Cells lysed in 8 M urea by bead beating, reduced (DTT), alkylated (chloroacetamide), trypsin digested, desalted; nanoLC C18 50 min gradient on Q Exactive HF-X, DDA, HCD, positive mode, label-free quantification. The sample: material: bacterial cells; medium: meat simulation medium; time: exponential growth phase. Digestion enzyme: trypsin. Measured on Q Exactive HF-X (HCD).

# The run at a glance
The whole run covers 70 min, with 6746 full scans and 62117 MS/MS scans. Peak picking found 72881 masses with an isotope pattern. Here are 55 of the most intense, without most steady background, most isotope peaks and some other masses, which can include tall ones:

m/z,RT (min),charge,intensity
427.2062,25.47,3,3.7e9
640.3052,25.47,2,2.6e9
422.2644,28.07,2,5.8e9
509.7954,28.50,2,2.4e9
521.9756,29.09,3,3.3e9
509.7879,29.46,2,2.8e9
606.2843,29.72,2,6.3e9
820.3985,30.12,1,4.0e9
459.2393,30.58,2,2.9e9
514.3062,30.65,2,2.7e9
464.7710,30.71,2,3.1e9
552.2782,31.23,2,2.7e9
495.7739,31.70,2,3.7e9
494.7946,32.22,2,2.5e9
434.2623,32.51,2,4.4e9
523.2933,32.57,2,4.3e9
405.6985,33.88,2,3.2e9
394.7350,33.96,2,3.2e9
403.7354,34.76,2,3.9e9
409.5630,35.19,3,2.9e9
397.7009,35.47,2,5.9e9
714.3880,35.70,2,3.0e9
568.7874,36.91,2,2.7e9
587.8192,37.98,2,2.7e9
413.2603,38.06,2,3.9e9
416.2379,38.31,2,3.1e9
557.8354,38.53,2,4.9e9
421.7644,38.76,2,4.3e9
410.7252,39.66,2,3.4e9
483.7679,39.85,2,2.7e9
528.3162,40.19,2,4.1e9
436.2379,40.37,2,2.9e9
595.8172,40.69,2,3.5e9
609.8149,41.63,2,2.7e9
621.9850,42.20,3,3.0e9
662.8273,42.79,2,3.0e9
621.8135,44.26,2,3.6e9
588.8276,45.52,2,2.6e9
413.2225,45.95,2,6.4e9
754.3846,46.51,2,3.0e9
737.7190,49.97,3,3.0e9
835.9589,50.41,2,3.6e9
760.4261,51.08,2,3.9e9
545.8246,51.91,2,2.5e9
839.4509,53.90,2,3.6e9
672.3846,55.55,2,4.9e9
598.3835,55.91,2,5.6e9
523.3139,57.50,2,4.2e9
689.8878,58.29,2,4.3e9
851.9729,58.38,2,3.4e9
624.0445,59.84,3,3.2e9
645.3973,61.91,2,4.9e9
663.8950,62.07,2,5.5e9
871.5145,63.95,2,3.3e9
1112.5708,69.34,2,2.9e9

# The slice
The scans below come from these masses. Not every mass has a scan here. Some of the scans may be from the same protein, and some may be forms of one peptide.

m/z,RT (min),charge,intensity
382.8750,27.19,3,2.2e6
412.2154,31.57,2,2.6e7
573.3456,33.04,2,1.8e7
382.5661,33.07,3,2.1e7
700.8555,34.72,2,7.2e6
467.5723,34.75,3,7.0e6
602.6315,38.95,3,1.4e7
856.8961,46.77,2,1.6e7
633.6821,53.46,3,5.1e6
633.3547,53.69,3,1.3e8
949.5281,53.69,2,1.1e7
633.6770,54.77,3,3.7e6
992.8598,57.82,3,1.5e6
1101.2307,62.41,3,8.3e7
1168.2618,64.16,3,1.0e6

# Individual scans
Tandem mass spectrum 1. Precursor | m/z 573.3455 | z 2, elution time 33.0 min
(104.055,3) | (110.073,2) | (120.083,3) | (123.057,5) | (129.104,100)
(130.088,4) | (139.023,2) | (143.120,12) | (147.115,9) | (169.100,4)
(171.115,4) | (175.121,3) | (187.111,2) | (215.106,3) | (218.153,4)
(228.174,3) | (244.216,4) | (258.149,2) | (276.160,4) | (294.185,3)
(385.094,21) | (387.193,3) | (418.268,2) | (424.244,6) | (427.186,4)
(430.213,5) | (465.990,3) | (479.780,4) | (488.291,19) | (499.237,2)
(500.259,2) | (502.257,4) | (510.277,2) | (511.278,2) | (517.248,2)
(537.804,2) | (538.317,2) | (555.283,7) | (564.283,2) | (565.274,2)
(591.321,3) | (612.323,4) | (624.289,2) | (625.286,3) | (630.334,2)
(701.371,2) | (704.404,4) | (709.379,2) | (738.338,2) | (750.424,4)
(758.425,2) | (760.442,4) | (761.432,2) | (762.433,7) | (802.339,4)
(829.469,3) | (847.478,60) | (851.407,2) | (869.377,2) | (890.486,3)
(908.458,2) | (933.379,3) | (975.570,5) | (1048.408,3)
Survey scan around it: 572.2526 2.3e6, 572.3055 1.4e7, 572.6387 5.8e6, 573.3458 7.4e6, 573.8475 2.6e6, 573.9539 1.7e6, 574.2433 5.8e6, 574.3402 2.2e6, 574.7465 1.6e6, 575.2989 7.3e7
Top hit: AVKPGFQSIAK
How sure: firm
Peaks accounted for:
- 129.104: y1-H2O
- 847.478: y8
- 488.291: y9^2
- 143.120: a2
- 147.115: y1
- 424.244: y8^2
- 975.570: y9
- 430.213: int. PGFQ
- 218.153: y2
- 171.115: b2
- 130.088: y1-NH3
- 479.780: y9-NH3^2
- 750.424: y7
- 120.083: imm F
- 829.469: y8-H2O
- 517.248: int. PGFQS
- 418.268: y4
- 630.334: int. PGFQSI

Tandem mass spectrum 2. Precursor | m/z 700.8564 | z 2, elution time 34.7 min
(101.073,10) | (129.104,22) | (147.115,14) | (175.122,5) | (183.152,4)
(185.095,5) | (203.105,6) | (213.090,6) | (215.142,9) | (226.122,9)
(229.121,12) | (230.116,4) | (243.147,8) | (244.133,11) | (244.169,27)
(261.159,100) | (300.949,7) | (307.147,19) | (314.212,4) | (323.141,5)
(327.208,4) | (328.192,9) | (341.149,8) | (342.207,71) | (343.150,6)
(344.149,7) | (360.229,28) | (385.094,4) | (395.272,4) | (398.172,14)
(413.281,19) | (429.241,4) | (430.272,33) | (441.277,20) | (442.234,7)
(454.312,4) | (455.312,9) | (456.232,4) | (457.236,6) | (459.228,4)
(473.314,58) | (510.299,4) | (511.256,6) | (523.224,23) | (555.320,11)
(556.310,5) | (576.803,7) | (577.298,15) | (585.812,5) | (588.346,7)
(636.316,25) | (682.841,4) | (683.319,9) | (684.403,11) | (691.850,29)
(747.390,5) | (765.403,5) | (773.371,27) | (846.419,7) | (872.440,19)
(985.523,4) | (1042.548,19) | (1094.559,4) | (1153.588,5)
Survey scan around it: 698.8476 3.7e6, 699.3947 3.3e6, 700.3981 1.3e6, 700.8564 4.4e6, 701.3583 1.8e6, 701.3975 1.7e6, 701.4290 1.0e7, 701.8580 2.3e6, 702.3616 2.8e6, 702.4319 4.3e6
Top hit: ETQGLVHISEC[+57.0215]K
How sure: firm
Peaks accounted for:
- 691.850: precursor-H2O^2
- 773.371: y6
- 636.316: y5
- 523.224: y4
- 129.104: y1-H2O
- 872.440: y7
- 1042.548: y9
- 307.147: y2
- 577.298: y10-NH3^2
- 147.115: y1
- 398.172: b4-H2O
- 101.073: imm Q
- 341.149: b3-H2O
- 576.803: y10-H2O^2
- 213.090: b2-H2O
- 203.105: a2
- 511.256: b5-H2O
- 747.390: b7-H2O
- 765.403: b7
- 585.812: y10^2
- 1153.588: y10-NH3
- 1094.559: b10
- 985.523: y8

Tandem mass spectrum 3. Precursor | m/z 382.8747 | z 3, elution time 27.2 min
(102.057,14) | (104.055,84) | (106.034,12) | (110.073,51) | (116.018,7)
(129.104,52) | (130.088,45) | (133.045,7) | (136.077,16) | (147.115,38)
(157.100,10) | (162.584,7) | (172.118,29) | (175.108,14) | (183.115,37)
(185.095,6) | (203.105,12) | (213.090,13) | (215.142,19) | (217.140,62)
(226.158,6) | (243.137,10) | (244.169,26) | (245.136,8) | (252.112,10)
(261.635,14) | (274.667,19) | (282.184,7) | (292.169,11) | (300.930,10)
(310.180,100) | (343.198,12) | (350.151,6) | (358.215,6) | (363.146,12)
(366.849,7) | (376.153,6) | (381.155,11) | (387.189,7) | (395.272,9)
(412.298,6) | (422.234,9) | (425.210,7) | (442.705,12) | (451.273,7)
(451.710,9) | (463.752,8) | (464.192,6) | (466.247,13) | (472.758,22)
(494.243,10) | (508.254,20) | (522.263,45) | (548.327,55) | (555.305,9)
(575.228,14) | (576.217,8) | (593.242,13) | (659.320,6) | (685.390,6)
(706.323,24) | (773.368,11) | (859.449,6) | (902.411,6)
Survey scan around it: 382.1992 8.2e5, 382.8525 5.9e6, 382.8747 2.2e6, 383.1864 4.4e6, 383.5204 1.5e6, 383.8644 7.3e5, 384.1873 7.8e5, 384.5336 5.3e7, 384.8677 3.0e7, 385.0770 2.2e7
Top hit: TTTGTHPYLR
How sure: firm
Peaks accounted for:
- 548.327: y4
- 110.073: imm H
- 472.758: y8^2
- 274.667: y4^2
- 136.077: imm Y
- 175.108: a2
- 343.198: y5^2
- 203.105: b2
- 422.234: y7^2
- 463.752: y8-H2O^2
- 451.273: y3
- 185.095: b2-H2O
- 685.390: y5

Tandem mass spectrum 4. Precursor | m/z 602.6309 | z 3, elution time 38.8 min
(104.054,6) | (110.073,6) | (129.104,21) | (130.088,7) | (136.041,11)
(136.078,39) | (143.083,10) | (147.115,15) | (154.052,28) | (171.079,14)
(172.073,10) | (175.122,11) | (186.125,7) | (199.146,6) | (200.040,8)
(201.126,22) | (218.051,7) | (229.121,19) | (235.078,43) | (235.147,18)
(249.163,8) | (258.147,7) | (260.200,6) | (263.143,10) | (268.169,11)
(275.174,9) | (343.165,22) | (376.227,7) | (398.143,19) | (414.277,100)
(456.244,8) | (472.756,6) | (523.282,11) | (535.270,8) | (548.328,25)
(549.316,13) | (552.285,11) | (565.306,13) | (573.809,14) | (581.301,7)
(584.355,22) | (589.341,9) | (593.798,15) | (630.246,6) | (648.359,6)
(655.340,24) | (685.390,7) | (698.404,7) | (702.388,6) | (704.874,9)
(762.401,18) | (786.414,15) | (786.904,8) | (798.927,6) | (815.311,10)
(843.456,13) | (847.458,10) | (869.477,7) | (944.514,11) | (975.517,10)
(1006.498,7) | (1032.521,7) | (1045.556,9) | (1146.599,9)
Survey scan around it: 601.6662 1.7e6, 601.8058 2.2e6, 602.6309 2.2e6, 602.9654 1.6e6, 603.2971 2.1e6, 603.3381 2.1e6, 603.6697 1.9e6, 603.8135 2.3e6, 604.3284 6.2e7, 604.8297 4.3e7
Relative to scan 3, this peptide measures about 659.27 Da heavier. Recurring here: scan 3's y4, y5 and y8^2.
Top hit: SM[+15.9949]YVYTTTGTHPYLR
How sure: firm
Peaks accounted for:
- 235.078: b2
- 136.078: imm Y
- 548.328: y4
- 655.340: y11^2
- 398.143: b3
- 786.414: y13^2
- 171.079: b2-CH4SO
- 573.809: y10^2
- 843.456: y7
- 523.282: y9^2
- 175.122: y1
- 944.514: y8
- 1146.599: y10
- 1045.556: y9
- 704.874: y12^2
- 581.301: precursor-CH4SO^3
- 685.390: y5
- 110.073: imm H
- 104.054: imm M
- 472.756: y8^2

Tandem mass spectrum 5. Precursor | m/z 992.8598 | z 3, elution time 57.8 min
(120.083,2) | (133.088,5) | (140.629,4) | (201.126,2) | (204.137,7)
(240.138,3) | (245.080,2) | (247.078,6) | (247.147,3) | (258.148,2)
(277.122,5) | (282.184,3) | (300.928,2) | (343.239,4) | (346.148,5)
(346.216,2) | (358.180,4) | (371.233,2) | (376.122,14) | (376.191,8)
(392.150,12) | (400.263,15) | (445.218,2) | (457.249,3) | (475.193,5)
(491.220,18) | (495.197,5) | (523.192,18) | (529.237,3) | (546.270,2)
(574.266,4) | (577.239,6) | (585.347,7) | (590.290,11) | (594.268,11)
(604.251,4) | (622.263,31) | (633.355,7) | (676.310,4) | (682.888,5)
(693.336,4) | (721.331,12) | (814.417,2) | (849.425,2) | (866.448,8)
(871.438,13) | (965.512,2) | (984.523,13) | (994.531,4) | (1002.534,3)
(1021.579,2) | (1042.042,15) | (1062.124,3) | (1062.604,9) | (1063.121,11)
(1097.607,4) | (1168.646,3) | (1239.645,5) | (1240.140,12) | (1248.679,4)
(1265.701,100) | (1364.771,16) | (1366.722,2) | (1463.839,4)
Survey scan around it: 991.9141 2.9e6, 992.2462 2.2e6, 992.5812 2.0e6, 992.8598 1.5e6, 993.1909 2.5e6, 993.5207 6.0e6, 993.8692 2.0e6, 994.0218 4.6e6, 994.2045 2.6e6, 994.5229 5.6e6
Top hit: VTGIQPYGAFVSLDKETQGLVHISEC[+57.0215]K
How sure: tentative
Peaks accounted for:
- 1240.140: y22^2 M+1
- 1239.645: y22^2
- 240.138: b3-H2O
- 120.083: imm F
- 371.233: b4
- 258.148: b3
- 201.126: b2

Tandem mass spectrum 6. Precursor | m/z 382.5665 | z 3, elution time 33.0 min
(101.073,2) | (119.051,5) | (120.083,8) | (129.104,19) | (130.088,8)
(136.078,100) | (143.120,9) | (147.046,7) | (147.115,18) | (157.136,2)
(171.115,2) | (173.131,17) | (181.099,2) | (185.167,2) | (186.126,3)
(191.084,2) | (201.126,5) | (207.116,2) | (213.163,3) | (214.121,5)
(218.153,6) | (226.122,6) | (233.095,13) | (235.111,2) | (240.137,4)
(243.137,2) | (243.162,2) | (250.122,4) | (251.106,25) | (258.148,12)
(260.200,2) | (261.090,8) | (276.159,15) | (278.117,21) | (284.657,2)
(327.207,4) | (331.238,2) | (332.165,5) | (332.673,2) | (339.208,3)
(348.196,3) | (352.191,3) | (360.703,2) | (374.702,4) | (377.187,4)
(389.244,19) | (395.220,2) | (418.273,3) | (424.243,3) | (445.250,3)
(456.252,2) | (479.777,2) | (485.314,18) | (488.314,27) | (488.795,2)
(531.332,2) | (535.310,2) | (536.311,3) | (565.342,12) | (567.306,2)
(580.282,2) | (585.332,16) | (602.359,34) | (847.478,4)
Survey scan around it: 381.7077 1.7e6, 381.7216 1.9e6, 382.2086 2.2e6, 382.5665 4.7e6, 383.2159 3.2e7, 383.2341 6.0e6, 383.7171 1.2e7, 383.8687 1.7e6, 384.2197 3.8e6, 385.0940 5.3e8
Same neutral mass as scan 1, at another charge and at about the same time. Recurring here: scan 1's b2, y1, y2, y4, y8 and y8^2.
Top hit: AVKPGFQSIAK
How sure: good
Peaks accounted for:
- 129.104: y1-H2O
- 147.115: y1
- 143.120: a2
- 130.088: y1-NH3
- 120.083: imm F
- 218.153: y2
- 201.126: y2-NH3
- 847.478: y8
- 424.243: y8^2
- 418.273: y4
- 331.238: y3
- 171.115: b2
- 101.073: imm Q
- 479.777: y9-NH3^2

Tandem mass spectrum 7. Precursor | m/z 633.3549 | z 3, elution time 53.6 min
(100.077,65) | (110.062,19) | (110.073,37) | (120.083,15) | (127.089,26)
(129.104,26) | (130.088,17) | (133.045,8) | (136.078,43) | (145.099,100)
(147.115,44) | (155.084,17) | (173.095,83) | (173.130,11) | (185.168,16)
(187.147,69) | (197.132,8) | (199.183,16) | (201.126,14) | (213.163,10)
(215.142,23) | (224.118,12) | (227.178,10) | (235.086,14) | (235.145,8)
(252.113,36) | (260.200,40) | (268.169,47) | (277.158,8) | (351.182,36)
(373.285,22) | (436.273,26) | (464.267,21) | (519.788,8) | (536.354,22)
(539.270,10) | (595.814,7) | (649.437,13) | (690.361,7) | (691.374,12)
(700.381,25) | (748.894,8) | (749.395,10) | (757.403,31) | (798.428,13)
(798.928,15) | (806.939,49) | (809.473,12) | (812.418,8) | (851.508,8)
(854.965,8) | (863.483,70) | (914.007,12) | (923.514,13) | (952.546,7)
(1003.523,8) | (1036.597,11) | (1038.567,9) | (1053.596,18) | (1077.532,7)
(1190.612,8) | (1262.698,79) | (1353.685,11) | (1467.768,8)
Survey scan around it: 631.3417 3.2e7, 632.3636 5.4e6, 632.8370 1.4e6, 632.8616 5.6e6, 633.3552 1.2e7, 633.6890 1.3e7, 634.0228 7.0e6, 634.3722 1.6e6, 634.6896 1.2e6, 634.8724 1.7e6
Top hit: ATLVNHPELNC[+57.0215]LYLLK
How sure: firm
Peaks accounted for:
- 145.099: a2
- 173.095: b2
- 1262.698: y10
- 863.483: y14^2
- 187.147: y3^2
- 806.939: y13^2
- 268.169: b3-H2O
- 147.115: y1
- 136.078: imm Y
- 260.200: y2
- 110.073: imm H
- 252.113: int. NH
- 351.182: int. VNH
- 757.403: y12^2
- 129.104: y1-H2O
- 700.381: y11^2
- 215.142: int. TL
- 536.354: y4
- 373.285: y3
- 464.267: int. LVNH
- 155.084: b2-H2O
- 130.088: y1-NH3
- 185.168: int. LV-CO
- 199.183: int. LL-CO
- 798.928: y13-NH3^2 M+1
- 923.514: y7
- 798.428: y13-NH3^2
- 649.437: y5
- 691.374: y11-H2O^2
- 224.118: int. NH-CO
- 809.473: y6
- 914.007: y15^2
- 1036.597: y8
- 749.395: y12-NH3^2 M+1
- 213.163: int. LV
- 227.178: int. LL
- 854.965: y14-NH3^2
- 197.132: int. TL-H2O
- 133.045: imm C(cam)
- 277.158: int. LY
- 748.894: y12-NH3^2

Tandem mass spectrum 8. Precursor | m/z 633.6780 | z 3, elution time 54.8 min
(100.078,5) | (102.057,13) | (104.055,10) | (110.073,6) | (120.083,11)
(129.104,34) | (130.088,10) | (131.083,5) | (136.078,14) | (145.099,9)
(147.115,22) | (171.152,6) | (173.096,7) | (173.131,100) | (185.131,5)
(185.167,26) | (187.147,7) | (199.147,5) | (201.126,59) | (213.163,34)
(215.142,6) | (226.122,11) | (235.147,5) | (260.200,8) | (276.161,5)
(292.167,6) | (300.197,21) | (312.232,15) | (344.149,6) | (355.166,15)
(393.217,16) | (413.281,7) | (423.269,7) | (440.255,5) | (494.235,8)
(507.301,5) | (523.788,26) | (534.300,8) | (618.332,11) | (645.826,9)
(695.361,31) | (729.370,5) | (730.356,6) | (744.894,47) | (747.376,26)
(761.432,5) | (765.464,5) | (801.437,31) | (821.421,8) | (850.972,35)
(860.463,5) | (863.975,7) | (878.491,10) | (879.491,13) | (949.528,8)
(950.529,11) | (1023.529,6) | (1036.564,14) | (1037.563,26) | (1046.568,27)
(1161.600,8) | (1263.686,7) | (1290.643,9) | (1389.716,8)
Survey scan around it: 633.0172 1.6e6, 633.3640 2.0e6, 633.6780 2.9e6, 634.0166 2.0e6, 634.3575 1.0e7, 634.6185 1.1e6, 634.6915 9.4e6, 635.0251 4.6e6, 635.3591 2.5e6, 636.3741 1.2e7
Compared with scan 7, the neutral mass is about 0.97 Da heavier. Recurring here: scan 7's b2, y1, y2 and y3^2. Moved by the same mass, divided by the ion's charge: scan 7's y10 to 1263.686, y14^2 to 863.975.
Top hit: ATLVNHPELN[+0.9840]C[+57.0215]LYLLK
How sure: tentative
Other possibilities: ATLVN[+0.9840]HPELNC[+57.0215]LYLLK, speculative
Peaks accounted for under the best match:
- 129.104: y1-H2O
- 147.115: y1
- 136.078: imm Y
- 102.057: imm E
- 130.088: y1-NH3
- 145.099: a2
- 260.200: y2
- 187.147: y3^2
- 1263.686: y10
- 863.975: y14^2
- 173.096: b2
- 110.073: imm H

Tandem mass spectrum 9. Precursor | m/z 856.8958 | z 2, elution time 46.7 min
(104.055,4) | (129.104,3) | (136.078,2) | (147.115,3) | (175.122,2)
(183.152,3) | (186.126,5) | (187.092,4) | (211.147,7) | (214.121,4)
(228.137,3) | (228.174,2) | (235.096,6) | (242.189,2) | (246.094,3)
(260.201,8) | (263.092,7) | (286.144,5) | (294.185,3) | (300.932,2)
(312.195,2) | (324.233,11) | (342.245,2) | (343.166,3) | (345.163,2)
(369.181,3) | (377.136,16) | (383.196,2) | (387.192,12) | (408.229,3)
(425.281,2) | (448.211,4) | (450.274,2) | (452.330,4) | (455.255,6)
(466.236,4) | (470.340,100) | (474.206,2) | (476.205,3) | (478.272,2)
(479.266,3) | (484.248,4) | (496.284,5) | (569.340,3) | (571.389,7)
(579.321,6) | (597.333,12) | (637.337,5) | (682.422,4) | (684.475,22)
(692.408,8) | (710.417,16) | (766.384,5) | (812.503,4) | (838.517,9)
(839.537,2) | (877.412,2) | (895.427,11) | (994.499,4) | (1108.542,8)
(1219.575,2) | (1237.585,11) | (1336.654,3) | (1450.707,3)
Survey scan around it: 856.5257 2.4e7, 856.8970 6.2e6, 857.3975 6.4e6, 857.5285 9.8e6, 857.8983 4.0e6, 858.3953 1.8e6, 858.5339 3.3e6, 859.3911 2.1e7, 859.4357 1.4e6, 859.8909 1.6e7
Top hit: MMNVENVEEGTANFK
How sure: firm
Peaks accounted for:
- 377.136: b3
- 1237.585: y11
- 895.427: y8
- 1108.542: y10
- 263.092: b2
- 235.096: a2
- 637.337: y6
- 766.384: y7
- 448.211: a4
- 104.055: imm M
- 994.499: y9
- 476.205: b4
- 408.229: y3
- 343.166: int. NVE
- 479.266: y4
- 147.115: y1
- 1336.654: y12
- 129.104: y1-H2O
- 294.185: y2
- 1450.707: y13
- 1219.575: y11-H2O
- 345.163: int. MNV
- 474.206: int. MNVE
- 877.412: y8-H2O

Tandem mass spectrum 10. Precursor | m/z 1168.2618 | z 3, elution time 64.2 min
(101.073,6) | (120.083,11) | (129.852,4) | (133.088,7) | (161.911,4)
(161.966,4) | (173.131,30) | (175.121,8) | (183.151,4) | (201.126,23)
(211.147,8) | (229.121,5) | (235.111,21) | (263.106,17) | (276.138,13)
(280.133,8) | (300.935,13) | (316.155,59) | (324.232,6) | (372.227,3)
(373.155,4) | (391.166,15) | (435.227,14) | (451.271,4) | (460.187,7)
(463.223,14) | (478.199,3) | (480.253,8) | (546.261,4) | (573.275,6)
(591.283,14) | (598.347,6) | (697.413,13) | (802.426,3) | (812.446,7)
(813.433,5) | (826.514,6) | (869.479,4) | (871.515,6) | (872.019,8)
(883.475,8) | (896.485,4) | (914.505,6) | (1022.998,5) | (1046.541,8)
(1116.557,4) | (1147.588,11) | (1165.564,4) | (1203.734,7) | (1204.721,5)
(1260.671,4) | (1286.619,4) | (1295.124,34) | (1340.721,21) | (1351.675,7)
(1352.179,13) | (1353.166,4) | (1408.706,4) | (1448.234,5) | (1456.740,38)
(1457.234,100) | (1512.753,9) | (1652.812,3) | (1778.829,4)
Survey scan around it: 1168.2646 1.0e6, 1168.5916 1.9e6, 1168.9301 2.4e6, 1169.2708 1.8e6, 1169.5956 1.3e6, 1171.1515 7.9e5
Top hit: SIDFQPLLPYVADHQSQSSEITYADVFYIR
How sure: firm
Peaks accounted for:
- 1457.234: y25^2 M+1
- 316.155: b3
- 1456.740: y25^2
- 1295.124: y22^2
- 173.131: a2
- 201.126: b2
- 235.111: int. YA
- 263.106: int. DF
- 391.166: int. DFQ
- 463.223: b4
- 435.227: a4
- 591.283: b5
- 1352.179: y23^2 M+1
- 276.138: int. FQ
- 697.413: y5
- 1147.588: y9
- 120.083: imm F
- 883.475: y7
- 175.121: y1
- 211.147: int. PL
- 1046.541: y8
- 812.446: y6
- 1351.675: y23^2
- 101.073: imm Q
- 324.232: int. PLL
- 598.347: y4
- 914.505: b8
- 573.275: b5-H2O
- 1448.234: y25-NH3^2
- 229.121: int. ID
- 1286.619: y22-NH3^2
- 183.151: int. PL-CO
- 451.271: y3
- 1260.671: y10
- 546.261: int. PYVAD
- 896.485: b8-H2O

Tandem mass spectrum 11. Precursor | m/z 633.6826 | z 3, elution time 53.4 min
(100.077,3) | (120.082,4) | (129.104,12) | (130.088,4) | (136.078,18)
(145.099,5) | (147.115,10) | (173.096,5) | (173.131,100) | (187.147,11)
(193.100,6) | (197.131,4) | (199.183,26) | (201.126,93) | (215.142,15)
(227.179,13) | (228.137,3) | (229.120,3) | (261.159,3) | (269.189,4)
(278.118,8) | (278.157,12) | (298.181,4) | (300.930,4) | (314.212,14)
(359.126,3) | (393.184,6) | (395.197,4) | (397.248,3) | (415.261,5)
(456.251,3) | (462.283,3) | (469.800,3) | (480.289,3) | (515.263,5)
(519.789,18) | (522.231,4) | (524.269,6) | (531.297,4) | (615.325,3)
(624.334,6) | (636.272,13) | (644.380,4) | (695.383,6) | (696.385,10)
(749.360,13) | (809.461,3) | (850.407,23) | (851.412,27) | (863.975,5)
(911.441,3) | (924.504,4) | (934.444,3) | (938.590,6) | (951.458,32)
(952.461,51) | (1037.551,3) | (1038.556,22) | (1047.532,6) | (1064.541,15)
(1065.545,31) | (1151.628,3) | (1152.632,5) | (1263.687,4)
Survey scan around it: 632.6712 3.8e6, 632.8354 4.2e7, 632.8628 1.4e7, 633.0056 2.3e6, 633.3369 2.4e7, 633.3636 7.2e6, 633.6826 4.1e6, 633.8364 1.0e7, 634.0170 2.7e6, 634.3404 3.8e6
Relative to scan 7, this peptide measures about 0.98 Da heavier. Shared peaks include that scan's b2, y1, y3^2 and y6. Moved by the same mass, divided by the ion's charge: that scan's y7 to 924.504, y10 to 1263.687, y14^2 to 863.975.
Top hit: ATLVNHPELN[+0.9840]C[+57.0215]LYLLK
How sure: fair
Peaks accounted for:
- 136.078: imm Y
- 129.104: y1-H2O
- 187.147: y3^2
- 147.115: y1
- 863.975: y14^2
- 173.096: b2
- 145.099: a2
- 130.088: y1-NH3
- 1263.687: y10
- 924.504: y7
- 809.461: y6

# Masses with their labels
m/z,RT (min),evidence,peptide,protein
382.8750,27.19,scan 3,TTTGTHPYLR,Antibiotic biosynthesis monooxygenase (A0A2R7ZZA3)
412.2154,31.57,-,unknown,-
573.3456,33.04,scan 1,AVKPGFQSIAK,RNA-binding protein (A0A2R8A268)
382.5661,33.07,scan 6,AVKPGFQSIAK,RNA-binding protein (A0A2R8A268)
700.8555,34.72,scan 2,ETQGLVHISEC[+57.0215]K,RNA-binding protein (A0A2R8A268)
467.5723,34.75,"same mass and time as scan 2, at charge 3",ETQGLVHISEC[+57.0215]K,RNA-binding protein (A0A2R8A268)
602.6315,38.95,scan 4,SM[+15.9949]YVYTTTGTHPYLR,Antibiotic biosynthesis monooxygenase (A0A2R7ZZA3)
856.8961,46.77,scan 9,MMNVENVEEGTANFK,Anaerobic ribonucleoside-triphosphate reductase (A0A7Z8CYQ0)
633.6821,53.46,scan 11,ATLVNHPELN[+0.9840]C[+57.0215]LYLLK (uncertain),"Antibiotic biosynthesis monooxygenase (A0A2R7ZZA3), if the peptide is right"
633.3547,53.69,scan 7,ATLVNHPELNC[+57.0215]LYLLK,Antibiotic biosynthesis monooxygenase (A0A2R7ZZA3)
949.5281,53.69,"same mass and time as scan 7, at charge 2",ATLVNHPELNC[+57.0215]LYLLK,Antibiotic biosynthesis monooxygenase (A0A2R7ZZA3)
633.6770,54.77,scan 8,ATLVNHPELN[+0.9840]C[+57.0215]LYLLK (uncertain),"Antibiotic biosynthesis monooxygenase (A0A2R7ZZA3), if the peptide is right"
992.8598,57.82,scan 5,VTGIQPYGAFVSLDKETQGLVHISEC[+57.0215]K (uncertain),"RNA-binding protein (A0A2R8A268), if the peptide is right"
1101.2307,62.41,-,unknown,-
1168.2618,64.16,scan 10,SIDFQPLLPYVADHQSQSSEITYADVFYIR,Antibiotic biosynthesis monooxygenase (A0A2R7ZZA3)

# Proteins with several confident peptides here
- Scans 1, 2 and 6: 2 peptides of RNA-binding protein (CKN69_05275, A0A2R8A268). These scans cover residues 28-39 and 97-107 of its 125 residues. Scan 5 may belong here too.
- Scans 3, 4, 7 and 10: 4 peptides of Antibiotic biosynthesis monooxygenase (CKN69_08205, A0A2R7ZZA3). These scans cover residues 2-16, 96-111 and 136-165 of its 165 residues. Scans 8 and 11 may belong here too.